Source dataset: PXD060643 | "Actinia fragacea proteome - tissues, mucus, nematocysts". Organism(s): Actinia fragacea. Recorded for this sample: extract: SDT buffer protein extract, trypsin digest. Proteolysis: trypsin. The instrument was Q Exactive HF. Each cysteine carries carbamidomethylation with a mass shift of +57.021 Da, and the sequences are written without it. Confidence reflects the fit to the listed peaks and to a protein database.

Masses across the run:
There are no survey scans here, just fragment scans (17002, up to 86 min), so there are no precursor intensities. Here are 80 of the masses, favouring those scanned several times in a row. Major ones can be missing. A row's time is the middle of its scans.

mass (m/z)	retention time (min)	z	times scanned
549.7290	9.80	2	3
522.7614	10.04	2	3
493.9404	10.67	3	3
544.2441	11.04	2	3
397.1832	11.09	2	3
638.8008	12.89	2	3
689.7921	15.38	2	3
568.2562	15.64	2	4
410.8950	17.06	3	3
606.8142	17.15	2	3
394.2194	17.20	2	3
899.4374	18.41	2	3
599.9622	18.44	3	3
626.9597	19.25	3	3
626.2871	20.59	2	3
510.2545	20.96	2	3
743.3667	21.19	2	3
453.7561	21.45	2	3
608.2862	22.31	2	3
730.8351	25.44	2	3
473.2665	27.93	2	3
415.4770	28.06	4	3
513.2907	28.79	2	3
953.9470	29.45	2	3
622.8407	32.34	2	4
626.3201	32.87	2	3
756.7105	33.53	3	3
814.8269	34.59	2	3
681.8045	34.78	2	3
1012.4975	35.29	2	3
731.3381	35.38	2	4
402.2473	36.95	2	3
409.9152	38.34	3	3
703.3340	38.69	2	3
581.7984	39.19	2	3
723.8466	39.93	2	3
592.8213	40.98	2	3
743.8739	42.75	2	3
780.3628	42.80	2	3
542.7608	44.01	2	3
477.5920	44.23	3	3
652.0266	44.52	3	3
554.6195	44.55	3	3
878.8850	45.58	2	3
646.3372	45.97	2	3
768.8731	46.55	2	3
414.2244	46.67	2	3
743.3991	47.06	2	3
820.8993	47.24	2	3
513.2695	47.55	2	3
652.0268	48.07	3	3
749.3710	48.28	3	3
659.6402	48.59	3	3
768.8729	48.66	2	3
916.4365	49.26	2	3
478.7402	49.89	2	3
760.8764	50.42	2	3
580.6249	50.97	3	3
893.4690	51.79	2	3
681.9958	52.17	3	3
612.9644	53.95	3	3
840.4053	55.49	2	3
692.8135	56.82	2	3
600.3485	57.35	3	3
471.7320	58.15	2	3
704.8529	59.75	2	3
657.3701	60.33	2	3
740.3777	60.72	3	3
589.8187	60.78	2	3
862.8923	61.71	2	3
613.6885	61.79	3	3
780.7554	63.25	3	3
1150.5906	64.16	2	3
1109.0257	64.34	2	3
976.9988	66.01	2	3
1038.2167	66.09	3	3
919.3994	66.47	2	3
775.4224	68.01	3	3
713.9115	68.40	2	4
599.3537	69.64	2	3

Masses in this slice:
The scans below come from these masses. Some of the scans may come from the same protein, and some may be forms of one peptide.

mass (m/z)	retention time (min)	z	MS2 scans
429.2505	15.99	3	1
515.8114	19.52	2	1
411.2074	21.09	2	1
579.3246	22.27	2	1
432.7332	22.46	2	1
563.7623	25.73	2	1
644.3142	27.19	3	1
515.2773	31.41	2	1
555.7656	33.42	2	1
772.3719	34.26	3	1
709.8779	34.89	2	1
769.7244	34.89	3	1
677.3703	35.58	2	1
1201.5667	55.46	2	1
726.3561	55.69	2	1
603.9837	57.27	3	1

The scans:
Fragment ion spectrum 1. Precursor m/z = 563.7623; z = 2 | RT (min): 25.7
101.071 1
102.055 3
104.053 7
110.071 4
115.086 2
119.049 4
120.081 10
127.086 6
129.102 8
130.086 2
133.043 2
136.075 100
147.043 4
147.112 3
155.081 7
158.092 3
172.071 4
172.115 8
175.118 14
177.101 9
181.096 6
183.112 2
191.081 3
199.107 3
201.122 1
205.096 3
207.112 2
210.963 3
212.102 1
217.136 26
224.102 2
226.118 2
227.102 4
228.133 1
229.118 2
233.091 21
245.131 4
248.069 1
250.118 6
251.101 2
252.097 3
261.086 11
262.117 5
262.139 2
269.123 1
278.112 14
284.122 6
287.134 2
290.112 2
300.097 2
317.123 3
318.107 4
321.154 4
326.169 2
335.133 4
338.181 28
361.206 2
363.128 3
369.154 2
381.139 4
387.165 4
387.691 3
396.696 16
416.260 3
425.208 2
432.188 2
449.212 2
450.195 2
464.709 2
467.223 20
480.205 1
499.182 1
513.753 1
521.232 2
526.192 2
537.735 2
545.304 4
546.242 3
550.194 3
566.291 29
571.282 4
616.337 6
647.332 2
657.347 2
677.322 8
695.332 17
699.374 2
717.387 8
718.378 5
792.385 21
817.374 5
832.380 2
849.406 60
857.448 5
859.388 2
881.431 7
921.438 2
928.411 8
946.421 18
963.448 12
Top candidate: YNGPEVEYR
Confidence: 0.99
Source protein: Tight junction protein ZO-1-like isoform X1 (LOC116307187, A0A6P8J083, Actinia tenebrosa)
Explained peaks: 102.055 = E immonium; 127.086 = int(GP-28); 136.075 = Y immonium; 155.081 = int(GP); 158.092 = y1-17; 172.071 = int(NG); 175.118 = y1; 199.107 = int(PE-28); 201.122 = int(EV-28); 227.102 = int(PE); 229.118 = int(EV); 250.118 = a2; 261.086 = b2-17; 269.123 = int(NGP); 278.112 = b2; 284.122 = int(GPE); 317.123 = b3-18; 318.107 = b3-17; 321.154 = y2-17; 326.169 = int(PEV); 335.133 = b3; 338.181 = y2; 387.691 = y6-18^2+; 396.696 = y6^2+; 425.208 = y7^2+; 432.188 = b4; 449.212 = y3-18; 450.195 = y3-17; 467.223 = y3; 566.291 = y4; 677.322 = y5-18; 695.332 = y5; 792.385 = y6; 832.380 = y7-17; 849.406 = y7; 946.421 = y8-17; 963.448 = y8

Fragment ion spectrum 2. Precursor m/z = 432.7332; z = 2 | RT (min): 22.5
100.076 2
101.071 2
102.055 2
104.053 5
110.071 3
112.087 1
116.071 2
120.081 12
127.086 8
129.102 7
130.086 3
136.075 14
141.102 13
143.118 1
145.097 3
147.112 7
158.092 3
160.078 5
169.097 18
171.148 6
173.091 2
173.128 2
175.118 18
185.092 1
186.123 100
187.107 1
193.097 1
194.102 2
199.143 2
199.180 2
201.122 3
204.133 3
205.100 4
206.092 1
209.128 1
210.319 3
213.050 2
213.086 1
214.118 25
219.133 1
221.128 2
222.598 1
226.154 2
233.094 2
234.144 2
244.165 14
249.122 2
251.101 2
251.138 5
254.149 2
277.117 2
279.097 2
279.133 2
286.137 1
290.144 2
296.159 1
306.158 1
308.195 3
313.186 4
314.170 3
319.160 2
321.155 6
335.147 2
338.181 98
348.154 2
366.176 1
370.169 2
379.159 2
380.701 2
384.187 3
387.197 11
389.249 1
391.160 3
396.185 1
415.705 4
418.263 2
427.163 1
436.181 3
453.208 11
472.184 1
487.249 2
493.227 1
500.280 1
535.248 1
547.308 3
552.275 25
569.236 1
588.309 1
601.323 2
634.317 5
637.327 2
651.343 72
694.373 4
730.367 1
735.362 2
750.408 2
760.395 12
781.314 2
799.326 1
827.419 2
Top candidate: NVVVDYR
Confidence: 0.99
Source protein: Tight junction protein ZO-1-like isoform X1 (LOC116307187, A0A6P8J083, Actinia tenebrosa)
Explained peaks: 112.087 = R-17 immonium; 136.075 = Y immonium; 158.092 = y1-17; 171.148 = int(VV-28); 175.118 = y1; 186.123 = a2; 199.143 = int(VV); 214.118 = b2; 251.101 = int(DY-28); 279.097 = int(DY); 296.159 = b3-17; 313.186 = b3; 314.170 = int(VVD); 321.155 = y2-17; 338.181 = y2; 436.181 = y3-17; 453.208 = y3; 535.248 = y4-17; 552.275 = y4; 634.317 = y5-17; 651.343 = y5; 750.408 = y6

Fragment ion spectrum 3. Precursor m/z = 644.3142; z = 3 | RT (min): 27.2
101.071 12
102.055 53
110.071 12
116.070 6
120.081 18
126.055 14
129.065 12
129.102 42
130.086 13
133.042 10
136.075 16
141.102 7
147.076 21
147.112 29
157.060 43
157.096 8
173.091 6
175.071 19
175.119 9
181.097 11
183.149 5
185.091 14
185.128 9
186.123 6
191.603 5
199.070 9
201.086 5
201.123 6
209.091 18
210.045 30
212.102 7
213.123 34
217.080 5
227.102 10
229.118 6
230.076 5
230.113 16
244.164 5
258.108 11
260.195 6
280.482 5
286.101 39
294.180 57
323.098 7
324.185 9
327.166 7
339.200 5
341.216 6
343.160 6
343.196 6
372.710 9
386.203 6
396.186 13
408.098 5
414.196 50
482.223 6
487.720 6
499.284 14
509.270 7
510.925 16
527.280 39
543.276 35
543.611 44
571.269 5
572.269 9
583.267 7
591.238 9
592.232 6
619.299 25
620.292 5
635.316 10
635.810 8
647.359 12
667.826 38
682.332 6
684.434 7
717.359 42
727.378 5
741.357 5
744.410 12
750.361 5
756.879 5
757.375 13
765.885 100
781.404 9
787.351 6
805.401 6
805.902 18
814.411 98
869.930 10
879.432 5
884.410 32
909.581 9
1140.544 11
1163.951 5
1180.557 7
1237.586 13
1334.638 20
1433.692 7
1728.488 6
Top candidate: SSEPPPRPAQPTNYDFK
Confidence: 0.99
Source protein: Tight junction protein ZO-1-like isoform X1 (LOC116307187, A0A6P8J083, Actinia tenebrosa)
Explained peaks: 101.071 = Q immonium; 102.055 = E immonium; 120.081 = F immonium; 129.102 = y1-18; 130.086 = y1-17; 136.075 = Y immonium; 147.076 = a2; 147.112 = y1; 157.060 = b2-18; 175.071 = b2; 286.101 = b3-18; 294.180 = y2; 327.166 = int(QPT); 543.276 = y14^3+; 543.611 = y14^3+ iso1; 572.269 = y4; 591.238 = int(PTNYD); 647.359 = int(PPRPAQ); 717.359 = y12^2+; 756.879 = y13-18^2+; 757.375 = y13-17^2+; 765.885 = y13^2+; 787.351 = y6; 805.401 = y14-18^2+; 805.902 = y14-17^2+; 814.411 = y14^2+; 869.930 = y15-18^2+; 884.410 = y7; 1180.557 = y10

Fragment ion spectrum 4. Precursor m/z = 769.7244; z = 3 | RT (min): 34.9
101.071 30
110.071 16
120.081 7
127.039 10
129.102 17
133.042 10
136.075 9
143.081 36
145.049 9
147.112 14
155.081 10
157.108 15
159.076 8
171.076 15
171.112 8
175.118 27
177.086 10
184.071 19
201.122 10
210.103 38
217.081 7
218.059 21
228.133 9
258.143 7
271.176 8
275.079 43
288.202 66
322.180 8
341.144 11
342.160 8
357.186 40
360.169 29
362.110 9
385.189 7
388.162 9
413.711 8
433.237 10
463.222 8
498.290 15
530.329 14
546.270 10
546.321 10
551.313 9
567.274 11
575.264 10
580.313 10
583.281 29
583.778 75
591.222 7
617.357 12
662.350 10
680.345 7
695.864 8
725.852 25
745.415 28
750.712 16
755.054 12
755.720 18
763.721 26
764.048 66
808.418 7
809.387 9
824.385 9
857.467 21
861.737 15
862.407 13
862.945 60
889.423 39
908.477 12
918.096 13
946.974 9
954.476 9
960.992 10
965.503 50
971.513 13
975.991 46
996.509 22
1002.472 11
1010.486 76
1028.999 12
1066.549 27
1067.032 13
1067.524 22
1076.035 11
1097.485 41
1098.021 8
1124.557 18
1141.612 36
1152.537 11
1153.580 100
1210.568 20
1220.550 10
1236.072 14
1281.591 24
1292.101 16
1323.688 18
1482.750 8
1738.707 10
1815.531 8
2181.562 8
Top candidate: RAEPESRPQDAVNPTELELR
Confidence: 0.99
Source protein: Tight junction protein ZO-1-like isoform X1 (LOC116307187, A0A6P8J083, Actinia tenebrosa)
Explained peaks: 101.071 = Q immonium; 157.108 = y1-18; 175.118 = y1; 271.176 = y2-17; 288.202 = y2; 341.144 = int(PQD); 357.186 = b3; 413.711 = b7^2+; 530.329 = y4; 575.264 = b10-17^2+; 583.281 = b5; 583.778 = b10^2+; 725.852 = b13^2+; 763.721 = precursor-18^3+; 764.048 = precursor-17^3+; 809.387 = b7-17; 857.467 = y7; 862.945 = y15^2+; 889.423 = b16^2+; 954.476 = y8-17; 971.513 = y8; 975.991 = y17^2+; 1010.486 = b18^2+; 1067.032 = b19^2+; 1067.524 = y19-17^2+; 1076.035 = y19^2+; 1141.612 = y10; 1220.550 = b11-17

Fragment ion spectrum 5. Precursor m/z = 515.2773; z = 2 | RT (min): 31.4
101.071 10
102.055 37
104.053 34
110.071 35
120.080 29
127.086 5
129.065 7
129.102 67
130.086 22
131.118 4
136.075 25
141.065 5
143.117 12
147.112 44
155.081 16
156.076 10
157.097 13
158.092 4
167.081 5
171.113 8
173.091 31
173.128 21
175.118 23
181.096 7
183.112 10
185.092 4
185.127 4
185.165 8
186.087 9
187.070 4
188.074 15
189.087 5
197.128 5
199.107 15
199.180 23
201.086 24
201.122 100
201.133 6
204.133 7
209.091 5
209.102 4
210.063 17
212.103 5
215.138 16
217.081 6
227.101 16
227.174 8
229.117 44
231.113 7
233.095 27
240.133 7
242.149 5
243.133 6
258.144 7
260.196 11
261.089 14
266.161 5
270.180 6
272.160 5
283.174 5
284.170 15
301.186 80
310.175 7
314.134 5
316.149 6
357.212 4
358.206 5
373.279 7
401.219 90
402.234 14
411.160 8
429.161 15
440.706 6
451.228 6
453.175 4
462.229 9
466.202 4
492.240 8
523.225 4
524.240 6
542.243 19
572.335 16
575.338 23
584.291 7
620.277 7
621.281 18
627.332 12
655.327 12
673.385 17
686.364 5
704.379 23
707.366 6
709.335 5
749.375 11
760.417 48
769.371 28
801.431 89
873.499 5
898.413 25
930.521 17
Top candidate: VEPESDLLK
Confidence: 0.99
Source protein: Tight junction protein ZO-1-like isoform X1 (LOC116307187, A0A6P8J083, Actinia tenebrosa)
Explained peaks: 102.055 = E immonium; 129.102 = y1-18; 130.086 = y1-17; 147.112 = y1; 201.122 = a2; 229.117 = b2; 260.196 = y2; 314.134 = int(PES); 316.149 = int(SDL); 373.279 = y3; 401.219 = y7^2+; 429.161 = int(PESD); 542.243 = b5; 575.338 = y5; 655.327 = int(PESDLL); 686.364 = y6-18; 704.379 = y6; 801.431 = y7

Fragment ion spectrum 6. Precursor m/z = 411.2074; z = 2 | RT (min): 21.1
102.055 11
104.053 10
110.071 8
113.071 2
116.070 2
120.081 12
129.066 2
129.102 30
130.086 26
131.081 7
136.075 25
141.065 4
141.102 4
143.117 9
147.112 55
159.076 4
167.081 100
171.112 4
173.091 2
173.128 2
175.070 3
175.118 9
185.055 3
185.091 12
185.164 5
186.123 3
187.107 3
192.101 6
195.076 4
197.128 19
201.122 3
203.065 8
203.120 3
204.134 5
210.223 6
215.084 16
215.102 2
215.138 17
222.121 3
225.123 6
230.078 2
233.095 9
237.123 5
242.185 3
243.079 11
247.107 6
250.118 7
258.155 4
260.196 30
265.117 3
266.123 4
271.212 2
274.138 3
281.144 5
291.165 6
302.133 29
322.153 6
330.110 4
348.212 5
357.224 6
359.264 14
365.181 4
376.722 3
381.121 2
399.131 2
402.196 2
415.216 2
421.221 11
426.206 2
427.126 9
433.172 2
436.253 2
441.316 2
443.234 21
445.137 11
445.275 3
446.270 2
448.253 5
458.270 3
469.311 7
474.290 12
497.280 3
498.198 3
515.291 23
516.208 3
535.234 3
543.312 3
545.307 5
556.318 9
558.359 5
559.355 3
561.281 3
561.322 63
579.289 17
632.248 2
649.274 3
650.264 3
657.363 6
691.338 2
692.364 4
Top candidate: EMSDVIK
Confidence: 0.98
Source protein: Aspartate aminotransferase, mitochondrial (LOC116288528, A0A6P8H6T5, Actinia tenebrosa)
Explained peaks: 102.055 = a1; 104.053 = M immonium; 129.102 = y1-18; 130.086 = y1-17; 147.112 = y1; 233.095 = a2; 242.185 = y2-18; 243.079 = b2-18; 260.196 = y2; 302.133 = int(SDV); 330.110 = b3-18; 359.264 = y3; 402.196 = precursor-18^2+; 415.216 = int(SDVI); 433.172 = int(MSDV); 445.137 = b4-18; 474.290 = y4; 543.312 = y5-18; 561.322 = y5; 692.364 = y6

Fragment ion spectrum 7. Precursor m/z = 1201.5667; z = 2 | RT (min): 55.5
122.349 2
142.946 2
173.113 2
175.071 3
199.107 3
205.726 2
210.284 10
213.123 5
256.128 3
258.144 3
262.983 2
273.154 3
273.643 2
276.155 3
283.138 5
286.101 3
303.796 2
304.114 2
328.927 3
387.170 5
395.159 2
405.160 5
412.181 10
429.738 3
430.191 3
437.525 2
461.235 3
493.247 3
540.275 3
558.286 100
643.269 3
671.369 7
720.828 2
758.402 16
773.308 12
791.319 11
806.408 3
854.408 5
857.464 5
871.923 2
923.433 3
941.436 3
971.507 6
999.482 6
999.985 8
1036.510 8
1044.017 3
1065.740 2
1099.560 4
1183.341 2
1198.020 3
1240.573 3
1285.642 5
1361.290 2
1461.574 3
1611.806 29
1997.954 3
Top candidate: SSETPTGMPTQWQNVSIPGQEK
Confidence: 0.99
Source protein: Tight junction protein ZO-1-like isoform X1 (LOC116307187, A0A6P8J083, Actinia tenebrosa)
Explained peaks: 175.071 = b2; 199.107 = int(TP); 256.128 = int(PTG); 258.144 = y2-18; 276.155 = y2; 283.138 = int(PGQ); 286.101 = b3-18; 304.114 = b3; 387.170 = int(PTGM); 405.160 = b4; 412.181 = int(PGQE); 461.235 = y4; 540.275 = y5-18; 558.286 = y5; 671.369 = y6; 758.402 = y7; 773.308 = b8-18; 791.319 = b8; 806.408 = y14^2+; 857.464 = y8; 871.923 = y15^2+; 971.507 = y9; 999.482 = y18^2+; 999.985 = y18^2+ iso1; 1099.560 = y10; 1285.642 = y11; 1611.806 = y14; 1997.954 = y18

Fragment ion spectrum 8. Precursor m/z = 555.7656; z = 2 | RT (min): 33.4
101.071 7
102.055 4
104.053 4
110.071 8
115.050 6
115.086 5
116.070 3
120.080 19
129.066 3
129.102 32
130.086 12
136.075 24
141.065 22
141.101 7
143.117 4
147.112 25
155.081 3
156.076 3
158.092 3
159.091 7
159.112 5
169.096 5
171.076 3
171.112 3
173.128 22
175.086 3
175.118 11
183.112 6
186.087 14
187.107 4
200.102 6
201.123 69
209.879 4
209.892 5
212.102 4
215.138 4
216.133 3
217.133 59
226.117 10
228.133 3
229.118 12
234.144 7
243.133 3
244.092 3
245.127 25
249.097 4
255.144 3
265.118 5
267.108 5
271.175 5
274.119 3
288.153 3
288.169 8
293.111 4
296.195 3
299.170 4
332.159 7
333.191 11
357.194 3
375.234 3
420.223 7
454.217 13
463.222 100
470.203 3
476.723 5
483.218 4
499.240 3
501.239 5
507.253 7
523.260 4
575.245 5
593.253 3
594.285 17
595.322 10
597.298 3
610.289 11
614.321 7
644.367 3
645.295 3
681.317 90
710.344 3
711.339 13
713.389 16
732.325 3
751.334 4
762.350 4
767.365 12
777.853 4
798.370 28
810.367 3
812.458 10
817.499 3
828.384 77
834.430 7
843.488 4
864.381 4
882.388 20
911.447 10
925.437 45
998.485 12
Top candidate: GGAPFSSSSWK
Confidence: 0.99
Source protein: Tight junction protein ZO-1-like isoform X1 (LOC116307187, A0A6P8J083, Actinia tenebrosa)
Explained peaks: 101.071 = int(GA-28); 115.050 = b2; 120.080 = F immonium; 129.066 = int(GA); 129.102 = y1-18; 130.086 = y1-17; 141.101 = int(AP-28); 147.112 = y1; 158.092 = a3; 159.091 = W immonium; 169.096 = int(AP); 186.087 = b3; 217.133 = int(PF-28); 226.117 = int(GAP); 245.127 = int(PF); 274.119 = int(SW); 332.159 = y6-18^2+; 333.191 = y2; 420.223 = y3; 454.217 = y8-18^2+; 463.222 = y8^2+; 507.253 = y4; 593.253 = int(PFSSSS); 594.285 = y5; 681.317 = y6; 810.367 = y7-18; 828.384 = y7; 925.437 = y8

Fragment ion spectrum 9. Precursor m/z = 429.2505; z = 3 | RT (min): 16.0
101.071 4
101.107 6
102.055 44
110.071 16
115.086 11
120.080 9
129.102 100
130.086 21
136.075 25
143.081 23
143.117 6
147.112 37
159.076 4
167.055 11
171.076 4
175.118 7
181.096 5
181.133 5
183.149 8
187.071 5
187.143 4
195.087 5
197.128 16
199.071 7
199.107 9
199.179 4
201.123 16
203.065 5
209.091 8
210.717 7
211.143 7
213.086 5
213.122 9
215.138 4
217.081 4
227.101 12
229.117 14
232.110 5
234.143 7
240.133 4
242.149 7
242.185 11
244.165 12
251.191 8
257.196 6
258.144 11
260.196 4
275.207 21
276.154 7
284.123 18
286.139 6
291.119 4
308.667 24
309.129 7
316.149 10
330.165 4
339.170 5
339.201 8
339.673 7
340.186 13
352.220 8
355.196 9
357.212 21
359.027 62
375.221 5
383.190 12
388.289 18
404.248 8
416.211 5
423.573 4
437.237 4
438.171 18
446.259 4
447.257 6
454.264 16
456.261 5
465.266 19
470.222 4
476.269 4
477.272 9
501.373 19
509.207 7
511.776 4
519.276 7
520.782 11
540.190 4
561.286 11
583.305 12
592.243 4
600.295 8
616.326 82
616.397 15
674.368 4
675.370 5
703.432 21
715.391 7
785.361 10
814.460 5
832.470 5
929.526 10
Top candidate: KVEPESDLLKK
Confidence: 0.99
Source protein: Tight junction protein ZO-1-like isoform X1 (LOC116307187, A0A6P8J083, Actinia tenebrosa)
Explained peaks: 101.107 = a1; 102.055 = E immonium; 129.102 = y1-18; 130.086 = y1-17; 147.112 = y1; 211.143 = b2-17; 251.191 = y4^2+; 257.196 = y2-18; 275.207 = y2; 316.149 = int(SDL); 339.201 = b3-18; 340.186 = b3-17; 352.220 = y6^2+; 357.212 = b3; 388.289 = y3; 423.573 = precursor-17^3+; 437.237 = b4-17; 454.264 = b4; 456.261 = y8-18^2+; 465.266 = y8^2+; 501.373 = y4; 520.782 = y9-18^2+; 583.305 = b5; 616.397 = y5; 703.432 = y6; 785.361 = b7; 814.460 = y7-18; 832.470 = y7; 929.526 = y8
Probable co-eluting peptide: HGNEATLDAVEK, charge 3, m/z 428.55; its peaks: 195.087 = b2; 276.154 = y2; 309.129 = b3; 375.221 = y3; 438.171 = b4; 446.259 = y4; 509.207 = b5; 561.286 = y5; 674.368 = y6

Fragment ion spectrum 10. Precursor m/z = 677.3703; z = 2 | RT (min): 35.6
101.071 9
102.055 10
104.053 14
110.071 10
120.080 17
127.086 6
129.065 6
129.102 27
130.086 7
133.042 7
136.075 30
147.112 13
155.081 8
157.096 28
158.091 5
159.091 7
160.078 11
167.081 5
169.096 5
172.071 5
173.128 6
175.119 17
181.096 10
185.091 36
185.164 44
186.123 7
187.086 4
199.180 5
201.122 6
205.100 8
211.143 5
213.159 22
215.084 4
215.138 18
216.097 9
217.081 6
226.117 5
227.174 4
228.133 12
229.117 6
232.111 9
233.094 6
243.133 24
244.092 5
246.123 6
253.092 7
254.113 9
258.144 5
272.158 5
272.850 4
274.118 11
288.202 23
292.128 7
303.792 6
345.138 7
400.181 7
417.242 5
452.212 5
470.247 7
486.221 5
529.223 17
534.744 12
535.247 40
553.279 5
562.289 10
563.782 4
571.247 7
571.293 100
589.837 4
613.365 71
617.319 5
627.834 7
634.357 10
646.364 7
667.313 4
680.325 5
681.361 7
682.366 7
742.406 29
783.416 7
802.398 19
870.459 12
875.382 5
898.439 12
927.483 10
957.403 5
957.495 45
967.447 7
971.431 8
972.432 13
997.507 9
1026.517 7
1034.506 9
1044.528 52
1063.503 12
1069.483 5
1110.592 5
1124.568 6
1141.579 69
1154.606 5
Top candidate: VLPSSQEPVELR
Confidence: 0.99
Source protein: Tight junction protein ZO-1-like isoform X1 (LOC116307187, A0A6P8J083, Actinia tenebrosa)
Explained peaks: 101.071 = Q immonium; 102.055 = E immonium; 157.096 = int(PS-28); 158.091 = y1-17; 167.081 = int(PS-18); 175.119 = y1; 185.091 = int(PS); 185.164 = a2; 201.122 = int(VE-28); 211.143 = int(LP); 213.159 = b2; 215.138 = int(EL-28); 216.097 = int(SQ); 229.117 = int(VE); 243.133 = int(EL); 288.202 = y2; 345.138 = int(SQE); 400.181 = int(PSSQ); 417.242 = y3; 470.247 = y8-18^2+; 529.223 = int(PSSQE); 562.289 = y10-18^2+; 571.293 = y10^2+; 613.365 = y5; 627.834 = y11^2+; 742.406 = y6; 870.459 = y7; 957.495 = y8; 1026.517 = y9-18; 1044.528 = y9; 1141.579 = y10

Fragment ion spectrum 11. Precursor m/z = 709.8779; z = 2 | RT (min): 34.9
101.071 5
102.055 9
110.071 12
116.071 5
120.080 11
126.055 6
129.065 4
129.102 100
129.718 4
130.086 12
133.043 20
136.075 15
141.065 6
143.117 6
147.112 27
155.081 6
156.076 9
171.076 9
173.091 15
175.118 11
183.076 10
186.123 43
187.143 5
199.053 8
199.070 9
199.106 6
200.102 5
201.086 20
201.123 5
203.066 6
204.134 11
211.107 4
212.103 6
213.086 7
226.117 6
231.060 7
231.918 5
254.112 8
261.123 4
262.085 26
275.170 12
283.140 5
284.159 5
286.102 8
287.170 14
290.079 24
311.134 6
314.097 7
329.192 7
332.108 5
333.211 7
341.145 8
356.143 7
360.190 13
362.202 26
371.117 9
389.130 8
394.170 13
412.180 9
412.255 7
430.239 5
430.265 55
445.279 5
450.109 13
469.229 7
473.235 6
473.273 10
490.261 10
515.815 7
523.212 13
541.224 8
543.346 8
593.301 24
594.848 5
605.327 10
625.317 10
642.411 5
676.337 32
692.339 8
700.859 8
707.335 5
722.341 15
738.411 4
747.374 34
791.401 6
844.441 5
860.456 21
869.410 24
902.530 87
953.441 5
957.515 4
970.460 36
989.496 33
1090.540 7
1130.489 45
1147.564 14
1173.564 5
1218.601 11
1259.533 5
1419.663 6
Top candidate: DDTGKPYVLPSVK
Confidence: 0.99
Source protein: Aspartate aminotransferase, mitochondrial (LOC116288528, A0A6P8H6T5, Actinia tenebrosa)
Explained peaks: 129.102 = y1-18; 130.086 = y1-17; 136.075 = Y immonium; 147.112 = y1; 203.066 = a2; 231.060 = b2; 284.159 = int(PSV); 287.170 = int(TGK); 314.097 = b3-18; 332.108 = b3; 333.211 = y3; 360.190 = int(PYV); 371.117 = b4-18; 389.130 = b4; 412.255 = y4-18; 430.265 = y4; 473.273 = int(PYVL); 515.815 = y9^2+; 543.346 = y5; 594.848 = y11^2+; 642.411 = y6; 902.530 = y8; 989.496 = b9; 1173.564 = b11
Probable co-eluting peptide: EAAGTELAWQSAGK, charge 2, m/z 709.85; its peaks: 201.086 = b2; 204.134 = y2; 275.170 = y3; 362.202 = y4; 490.261 = y5; 676.337 = y6; 747.374 = y7; 860.456 = y8; 1147.564 = y11; 1218.601 = y12

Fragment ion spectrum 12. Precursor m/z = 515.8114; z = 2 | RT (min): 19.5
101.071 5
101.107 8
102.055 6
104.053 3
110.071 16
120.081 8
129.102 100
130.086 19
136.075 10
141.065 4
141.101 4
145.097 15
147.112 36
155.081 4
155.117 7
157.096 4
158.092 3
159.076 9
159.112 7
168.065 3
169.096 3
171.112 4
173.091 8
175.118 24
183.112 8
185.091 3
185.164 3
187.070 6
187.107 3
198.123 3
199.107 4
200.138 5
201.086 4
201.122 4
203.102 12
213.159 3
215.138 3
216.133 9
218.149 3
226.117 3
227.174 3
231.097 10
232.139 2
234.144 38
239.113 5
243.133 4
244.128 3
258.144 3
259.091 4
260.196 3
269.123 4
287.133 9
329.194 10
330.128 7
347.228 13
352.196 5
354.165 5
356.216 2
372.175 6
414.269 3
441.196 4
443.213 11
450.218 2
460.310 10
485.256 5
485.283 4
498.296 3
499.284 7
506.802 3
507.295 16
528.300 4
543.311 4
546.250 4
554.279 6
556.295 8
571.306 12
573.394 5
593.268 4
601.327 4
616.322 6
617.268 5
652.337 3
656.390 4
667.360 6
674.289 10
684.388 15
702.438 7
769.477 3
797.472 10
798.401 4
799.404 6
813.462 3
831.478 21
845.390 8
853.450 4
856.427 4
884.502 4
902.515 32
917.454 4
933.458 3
Top candidate: KAEEILLSK
Confidence: 0.99
Source protein: Aspartate aminotransferase, mitochondrial (LOC116288528, A0A6P8H6T5, Actinia tenebrosa)
Explained peaks: 101.107 = a1; 102.055 = E immonium; 129.102 = y1-18; 130.086 = y1-17; 147.112 = y1; 183.112 = b2-17; 200.138 = b2; 216.133 = y2-18; 234.144 = y2; 330.128 = int(AEE); 347.228 = y3; 354.165 = int(EEI-18); 356.216 = int(EIL); 372.175 = int(EEI); 441.196 = b4-17; 443.213 = int(AEEI); 460.310 = y4; 485.256 = int(EEIL); 506.802 = precursor-18^2+; 507.295 = precursor-17^2+; 543.311 = a5; 554.279 = b5-17; 571.306 = b5; 573.394 = y5; 656.390 = a6; 667.360 = b6-17; 684.388 = b6; 702.438 = y6; 769.477 = a7; 797.472 = b7; 813.462 = y7-18; 831.478 = y7; 884.502 = b8; 902.515 = y8

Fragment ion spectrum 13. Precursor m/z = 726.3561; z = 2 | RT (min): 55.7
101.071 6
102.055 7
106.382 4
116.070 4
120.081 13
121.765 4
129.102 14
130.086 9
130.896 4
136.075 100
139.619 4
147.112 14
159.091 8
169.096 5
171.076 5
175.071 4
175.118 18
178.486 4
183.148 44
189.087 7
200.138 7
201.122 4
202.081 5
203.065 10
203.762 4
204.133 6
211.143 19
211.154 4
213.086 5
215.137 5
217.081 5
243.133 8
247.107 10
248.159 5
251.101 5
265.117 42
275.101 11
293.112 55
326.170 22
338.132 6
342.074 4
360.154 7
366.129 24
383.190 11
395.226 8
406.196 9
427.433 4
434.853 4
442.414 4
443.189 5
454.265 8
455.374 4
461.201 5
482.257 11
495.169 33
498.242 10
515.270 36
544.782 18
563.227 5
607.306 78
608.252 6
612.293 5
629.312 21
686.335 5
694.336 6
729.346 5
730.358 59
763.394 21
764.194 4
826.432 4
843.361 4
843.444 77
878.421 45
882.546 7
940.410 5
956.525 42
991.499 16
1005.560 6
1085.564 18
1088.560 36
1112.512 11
Top candidate: EYAPIDGVPDFTK
Confidence: 0.99
Source protein: Aspartate aminotransferase, mitochondrial (LOC116288528, A0A6P8H6T5, Actinia tenebrosa)
Explained peaks: 102.055 = a1; 120.081 = F immonium; 129.102 = y1-18; 130.086 = y1-17; 136.075 = Y immonium; 147.112 = y1; 169.096 = int(AP); 183.148 = int(PI-28); 211.143 = int(PI); 213.086 = int(PD); 248.159 = y2; 265.117 = a2; 275.101 = b2-18; 293.112 = b2; 326.170 = int(PID); 360.154 = int(PDF); 383.190 = int(PIDG); 395.226 = y3; 443.189 = b4-18; 461.201 = b4; 482.257 = int(PIDGV); 544.782 = y10^2+; 607.306 = y5; 763.394 = y7; 878.421 = y8; 991.499 = y9; 1088.560 = y10

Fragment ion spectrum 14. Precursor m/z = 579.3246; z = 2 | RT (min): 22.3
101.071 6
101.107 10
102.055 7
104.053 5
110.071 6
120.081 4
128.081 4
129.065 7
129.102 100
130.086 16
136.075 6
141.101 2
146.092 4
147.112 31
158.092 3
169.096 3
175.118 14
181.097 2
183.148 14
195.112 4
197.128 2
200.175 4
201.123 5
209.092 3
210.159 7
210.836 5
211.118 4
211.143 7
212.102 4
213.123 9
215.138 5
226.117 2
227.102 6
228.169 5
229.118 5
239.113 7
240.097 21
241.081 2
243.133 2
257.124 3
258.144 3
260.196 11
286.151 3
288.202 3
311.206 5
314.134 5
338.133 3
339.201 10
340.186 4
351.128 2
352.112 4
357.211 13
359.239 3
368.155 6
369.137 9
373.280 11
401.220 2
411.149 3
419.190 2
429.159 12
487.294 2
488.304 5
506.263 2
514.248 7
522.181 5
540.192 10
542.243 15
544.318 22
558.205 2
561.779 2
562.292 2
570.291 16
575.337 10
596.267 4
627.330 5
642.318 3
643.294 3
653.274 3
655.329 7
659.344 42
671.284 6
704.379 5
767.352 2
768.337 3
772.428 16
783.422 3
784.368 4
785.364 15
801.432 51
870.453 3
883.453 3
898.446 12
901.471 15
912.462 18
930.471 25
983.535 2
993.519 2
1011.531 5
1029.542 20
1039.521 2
Against scan 5, the neutral mass is about 128.09 Da heavier. Shared peaks include that scan's y1, y2, y3, y5, y6, y7 and y7^2+. Moved by the same mass: that scan's b2 to 357.211 (b3 here).
Top candidate: KVEPESDLLK
Confidence: 0.99
Source protein: Tight junction protein ZO-1-like isoform X1 (LOC116307187, A0A6P8J083, Actinia tenebrosa)
Explained peaks: 101.107 = a1; 102.055 = E immonium; 129.102 = y1-18; 130.086 = y1-17; 147.112 = y1; 200.175 = a2; 210.159 = b2-18; 211.143 = b2-17; 228.169 = b2; 260.196 = y2; 314.134 = int(PES); 339.201 = b3-18; 340.186 = b3-17; 357.211 = b3; 373.280 = y3; 401.220 = y7^2+; 429.159 = int(PESD); 488.304 = y4; 542.243 = int(PESDL); 575.337 = y5; 655.329 = int(PESDLL); 704.379 = y6; 767.352 = b7-18; 768.337 = b7-17; 783.422 = y7-18; 785.364 = b7; 801.432 = y7; 870.453 = a8; 898.446 = b8; 912.462 = y8-18; 930.471 = y8; 983.535 = a9; 993.519 = b9-18; 1011.531 = b9; 1029.542 = y9

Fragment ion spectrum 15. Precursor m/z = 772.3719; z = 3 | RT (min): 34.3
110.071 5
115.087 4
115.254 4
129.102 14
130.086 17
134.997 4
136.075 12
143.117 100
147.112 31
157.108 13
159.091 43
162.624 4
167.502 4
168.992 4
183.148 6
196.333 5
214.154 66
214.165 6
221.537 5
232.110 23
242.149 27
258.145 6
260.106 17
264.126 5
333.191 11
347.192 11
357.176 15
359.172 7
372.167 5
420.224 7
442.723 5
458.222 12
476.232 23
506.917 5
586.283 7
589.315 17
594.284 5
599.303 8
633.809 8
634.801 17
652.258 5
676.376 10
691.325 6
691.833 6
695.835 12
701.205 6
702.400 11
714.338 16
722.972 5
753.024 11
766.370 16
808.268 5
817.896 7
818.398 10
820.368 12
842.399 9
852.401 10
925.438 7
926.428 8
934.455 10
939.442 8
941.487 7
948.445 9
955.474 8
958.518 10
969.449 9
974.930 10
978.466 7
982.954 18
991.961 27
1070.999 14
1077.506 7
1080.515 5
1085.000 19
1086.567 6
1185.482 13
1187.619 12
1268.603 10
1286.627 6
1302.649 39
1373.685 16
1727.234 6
Against scan 8, this peptide measures about 1204.58 Da heavier. The peaks in common include that scan's y1, y2, y3, y5 and y8.
Top candidate: RPLPPDEEDRGGAPFSSSSWK
Confidence: 0.99
Source protein: Tight junction protein ZO-1-like isoform X1 (LOC116307187, A0A6P8J083, Actinia tenebrosa)
Explained peaks: 129.102 = y1-18; 130.086 = y1-17; 147.112 = y1; 159.091 = W immonium; 333.191 = y2; 420.224 = y3; 594.284 = y5; 633.809 = y12^2+; 676.376 = b6; 691.325 = y13^2+; 691.833 = y13^2+ iso1; 695.835 = b13^2+; 766.370 = precursor-18^3+; 817.896 = b15^2+; 818.398 = b15^2+ iso1; 820.368 = y15^2+; 852.401 = b16-18^2+; 925.438 = y8; 934.455 = b8; 939.442 = b18-18^2+; 948.445 = b18^2+; 974.930 = y18^2+; 978.466 = y9-18; 982.954 = b19-18^2+; 991.961 = b19^2+; 1070.999 = y20-18^2+; 1085.000 = b20^2+

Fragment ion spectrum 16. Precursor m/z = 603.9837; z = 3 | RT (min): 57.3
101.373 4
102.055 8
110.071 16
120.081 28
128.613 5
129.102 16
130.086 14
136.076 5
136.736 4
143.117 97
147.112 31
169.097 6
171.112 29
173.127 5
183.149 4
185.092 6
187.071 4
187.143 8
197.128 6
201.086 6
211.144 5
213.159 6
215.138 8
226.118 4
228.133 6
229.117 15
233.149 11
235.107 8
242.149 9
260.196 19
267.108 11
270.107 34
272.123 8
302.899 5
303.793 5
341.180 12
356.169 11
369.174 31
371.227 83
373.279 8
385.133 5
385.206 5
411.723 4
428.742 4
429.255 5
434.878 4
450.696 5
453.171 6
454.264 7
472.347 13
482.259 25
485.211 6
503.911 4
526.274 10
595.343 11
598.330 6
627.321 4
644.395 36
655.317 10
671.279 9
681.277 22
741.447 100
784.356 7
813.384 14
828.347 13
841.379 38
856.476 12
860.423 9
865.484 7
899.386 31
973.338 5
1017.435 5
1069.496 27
Top candidate: GLAFHEGELDPGDVILK
Confidence: 0.99
Source protein: Tight junction protein ZO-1-like isoform X1 (LOC116307187, A0A6P8J083, Actinia tenebrosa)
Explained peaks: 102.055 = E immonium; 110.071 = H immonium; 120.081 = F immonium; 129.102 = y1-18; 130.086 = y1-17; 143.117 = a2; 147.112 = y1; 171.112 = b2; 187.071 = int(EG); 187.143 = y3^2+; 213.159 = int(VI); 229.117 = int(LD); 242.149 = b3; 260.196 = y2; 267.108 = int(HE); 270.107 = int(DPG); 272.123 = int(GDV); 356.169 = int(AFH); 369.174 = int(PGDV); 371.227 = y7^2+; 373.279 = y3; 385.133 = int(DPGD); 385.206 = int(GDVI); 428.742 = y8^2+; 453.171 = int(HEGE); 472.347 = y4; 482.259 = int(PGDVI); 485.211 = int(AFHE); 526.274 = b5; 595.343 = int(PGDVIL); 627.321 = a6; 644.395 = y6; 655.317 = b6; 741.447 = y7; 813.384 = a8; 841.379 = b8; 856.476 = y8; 1069.496 = b10

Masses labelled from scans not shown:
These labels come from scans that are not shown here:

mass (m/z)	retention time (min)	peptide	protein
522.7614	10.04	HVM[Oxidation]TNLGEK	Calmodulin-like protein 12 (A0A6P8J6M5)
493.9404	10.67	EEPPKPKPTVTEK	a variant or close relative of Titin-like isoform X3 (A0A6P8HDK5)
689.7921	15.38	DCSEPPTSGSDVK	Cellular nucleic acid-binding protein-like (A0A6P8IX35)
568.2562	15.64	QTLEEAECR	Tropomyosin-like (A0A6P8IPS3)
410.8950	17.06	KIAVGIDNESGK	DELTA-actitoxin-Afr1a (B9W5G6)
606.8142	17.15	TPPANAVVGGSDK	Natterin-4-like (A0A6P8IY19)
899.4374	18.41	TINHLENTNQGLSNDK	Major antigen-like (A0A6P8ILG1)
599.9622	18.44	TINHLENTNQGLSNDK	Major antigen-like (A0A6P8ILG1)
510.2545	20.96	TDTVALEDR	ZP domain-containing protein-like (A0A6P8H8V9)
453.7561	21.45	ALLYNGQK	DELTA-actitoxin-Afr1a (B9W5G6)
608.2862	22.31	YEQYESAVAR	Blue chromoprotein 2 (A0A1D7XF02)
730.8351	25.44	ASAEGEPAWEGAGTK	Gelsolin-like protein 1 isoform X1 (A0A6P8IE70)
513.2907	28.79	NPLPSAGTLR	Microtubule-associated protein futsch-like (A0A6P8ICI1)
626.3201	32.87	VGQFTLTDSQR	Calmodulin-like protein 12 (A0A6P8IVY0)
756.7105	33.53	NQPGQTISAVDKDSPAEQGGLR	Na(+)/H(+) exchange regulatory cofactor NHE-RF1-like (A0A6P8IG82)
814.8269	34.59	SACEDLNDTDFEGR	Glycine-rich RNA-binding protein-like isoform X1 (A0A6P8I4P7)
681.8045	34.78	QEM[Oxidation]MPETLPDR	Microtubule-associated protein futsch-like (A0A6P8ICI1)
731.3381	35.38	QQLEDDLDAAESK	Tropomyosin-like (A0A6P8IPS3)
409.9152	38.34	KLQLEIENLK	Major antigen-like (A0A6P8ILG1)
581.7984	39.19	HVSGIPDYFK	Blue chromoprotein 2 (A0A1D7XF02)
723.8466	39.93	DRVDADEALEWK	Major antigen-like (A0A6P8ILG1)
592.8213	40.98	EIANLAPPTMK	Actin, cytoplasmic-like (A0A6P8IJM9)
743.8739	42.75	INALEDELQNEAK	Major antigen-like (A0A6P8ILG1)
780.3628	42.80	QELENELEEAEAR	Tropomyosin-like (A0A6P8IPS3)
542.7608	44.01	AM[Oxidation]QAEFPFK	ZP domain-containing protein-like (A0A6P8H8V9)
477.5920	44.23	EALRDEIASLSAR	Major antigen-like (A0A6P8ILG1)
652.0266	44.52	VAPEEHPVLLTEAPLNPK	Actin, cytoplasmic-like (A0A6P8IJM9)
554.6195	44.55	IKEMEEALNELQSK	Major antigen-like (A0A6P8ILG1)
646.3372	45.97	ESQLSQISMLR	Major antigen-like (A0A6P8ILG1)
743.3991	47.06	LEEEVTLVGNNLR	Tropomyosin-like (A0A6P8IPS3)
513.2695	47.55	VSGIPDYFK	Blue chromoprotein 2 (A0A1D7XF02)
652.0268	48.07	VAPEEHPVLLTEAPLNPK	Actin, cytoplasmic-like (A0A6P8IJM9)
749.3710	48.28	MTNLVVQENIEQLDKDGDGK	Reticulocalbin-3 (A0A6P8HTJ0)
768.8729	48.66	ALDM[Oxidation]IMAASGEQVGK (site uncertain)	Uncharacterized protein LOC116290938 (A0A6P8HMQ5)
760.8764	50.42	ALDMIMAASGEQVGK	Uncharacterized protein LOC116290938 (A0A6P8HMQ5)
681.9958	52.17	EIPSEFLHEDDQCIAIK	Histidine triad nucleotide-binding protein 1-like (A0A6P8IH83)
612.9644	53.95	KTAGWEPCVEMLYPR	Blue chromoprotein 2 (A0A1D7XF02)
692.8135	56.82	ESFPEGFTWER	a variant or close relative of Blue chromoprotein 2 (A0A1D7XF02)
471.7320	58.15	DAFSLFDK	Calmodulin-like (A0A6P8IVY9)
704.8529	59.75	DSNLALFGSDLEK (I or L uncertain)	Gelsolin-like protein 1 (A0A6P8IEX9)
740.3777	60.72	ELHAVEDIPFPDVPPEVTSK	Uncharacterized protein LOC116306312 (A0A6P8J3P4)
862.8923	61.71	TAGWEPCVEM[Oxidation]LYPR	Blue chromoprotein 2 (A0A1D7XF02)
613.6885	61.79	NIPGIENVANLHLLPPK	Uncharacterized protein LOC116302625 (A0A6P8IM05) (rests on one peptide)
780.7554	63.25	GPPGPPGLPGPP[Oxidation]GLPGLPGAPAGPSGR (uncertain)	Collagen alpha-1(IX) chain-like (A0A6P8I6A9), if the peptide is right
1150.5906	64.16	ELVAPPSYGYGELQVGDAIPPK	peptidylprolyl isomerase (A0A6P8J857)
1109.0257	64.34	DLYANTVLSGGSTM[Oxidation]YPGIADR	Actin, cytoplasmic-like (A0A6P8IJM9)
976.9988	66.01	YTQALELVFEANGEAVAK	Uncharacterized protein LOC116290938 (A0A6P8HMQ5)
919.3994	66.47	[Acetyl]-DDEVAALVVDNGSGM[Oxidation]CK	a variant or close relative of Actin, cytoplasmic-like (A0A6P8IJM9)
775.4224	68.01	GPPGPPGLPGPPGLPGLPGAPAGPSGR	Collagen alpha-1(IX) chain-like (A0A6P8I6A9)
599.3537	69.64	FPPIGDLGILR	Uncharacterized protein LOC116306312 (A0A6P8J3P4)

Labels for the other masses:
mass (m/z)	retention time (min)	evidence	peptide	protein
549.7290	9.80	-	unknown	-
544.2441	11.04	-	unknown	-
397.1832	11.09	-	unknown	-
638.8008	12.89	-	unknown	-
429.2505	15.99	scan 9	KVEPESDLLKK	Tight junction protein ZO-1-like isoform X1 (A0A6P8J083)
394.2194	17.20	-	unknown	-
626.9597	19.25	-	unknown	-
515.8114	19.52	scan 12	KAEEILLSK	Aspartate aminotransferase, mitochondrial (A0A6P8H6T5)
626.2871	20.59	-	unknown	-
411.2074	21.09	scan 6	EMSDVIK	Aspartate aminotransferase, mitochondrial (A0A6P8H6T5)
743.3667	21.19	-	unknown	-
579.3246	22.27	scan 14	KVEPESDLLK	Tight junction protein ZO-1-like isoform X1 (A0A6P8J083)
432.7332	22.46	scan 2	NVVVDYR	Tight junction protein ZO-1-like isoform X1 (A0A6P8J083)
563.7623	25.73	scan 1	YNGPEVEYR	Tight junction protein ZO-1-like isoform X1 (A0A6P8J083)
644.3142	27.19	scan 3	SSEPPPRPAQPTNYDFK	Tight junction protein ZO-1-like isoform X1 (A0A6P8J083)
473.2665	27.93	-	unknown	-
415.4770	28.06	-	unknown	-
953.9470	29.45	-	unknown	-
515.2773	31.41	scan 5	VEPESDLLK	Tight junction protein ZO-1-like isoform X1 (A0A6P8J083)
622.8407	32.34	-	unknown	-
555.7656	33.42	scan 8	GGAPFSSSSWK	Tight junction protein ZO-1-like isoform X1 (A0A6P8J083)
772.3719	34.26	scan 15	RPLPPDEEDRGGAPFSSSSWK	Tight junction protein ZO-1-like isoform X1 (A0A6P8J083)
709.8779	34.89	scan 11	DDTGKPYVLPSVK	Aspartate aminotransferase, mitochondrial (A0A6P8H6T5)
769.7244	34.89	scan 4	RAEPESRPQDAVNPTELELR	Tight junction protein ZO-1-like isoform X1 (A0A6P8J083)
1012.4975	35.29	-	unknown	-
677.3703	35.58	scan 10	VLPSSQEPVELR	Tight junction protein ZO-1-like isoform X1 (A0A6P8J083)
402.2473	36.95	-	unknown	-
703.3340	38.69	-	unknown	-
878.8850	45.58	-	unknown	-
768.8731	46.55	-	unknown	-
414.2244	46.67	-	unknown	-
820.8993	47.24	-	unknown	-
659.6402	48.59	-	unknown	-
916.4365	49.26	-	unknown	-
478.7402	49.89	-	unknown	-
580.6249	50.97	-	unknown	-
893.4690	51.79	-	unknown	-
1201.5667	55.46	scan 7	SSETPTGMPTQWQNVSIPGQEK	Tight junction protein ZO-1-like isoform X1 (A0A6P8J083)
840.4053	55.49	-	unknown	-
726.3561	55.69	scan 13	EYAPIDGVPDFTK	Aspartate aminotransferase, mitochondrial (A0A6P8H6T5)
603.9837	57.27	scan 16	GLAFHEGELDPGDVILK	Tight junction protein ZO-1-like isoform X1 (A0A6P8J083)
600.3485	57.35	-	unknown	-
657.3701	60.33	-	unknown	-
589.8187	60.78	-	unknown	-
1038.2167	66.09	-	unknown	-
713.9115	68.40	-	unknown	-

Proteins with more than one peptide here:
- Scans 1, 2, 3, 4, 5, 7, 8, 9, 10, 14, 15 and 16: 12 peptides of Tight junction protein ZO-1-like isoform X1 (LOC116307187, A0A6P8J083, Actinia tenebrosa). These scans cover residues 358-374, 553-573, 1105-1113, 1209-1220, 1254-1273, 1281-1291, 1366-1372, 1480-1496 and 1650-1671 of its 1685 residues.
- Scans 6, 11, 12 and 13: 4 peptides of Aspartate aminotransferase, mitochondrial (LOC116288528, A0A6P8H6T5, Actinia tenebrosa). These scans cover residues 65-86, 91-103 and 204-210 of its 281 residues.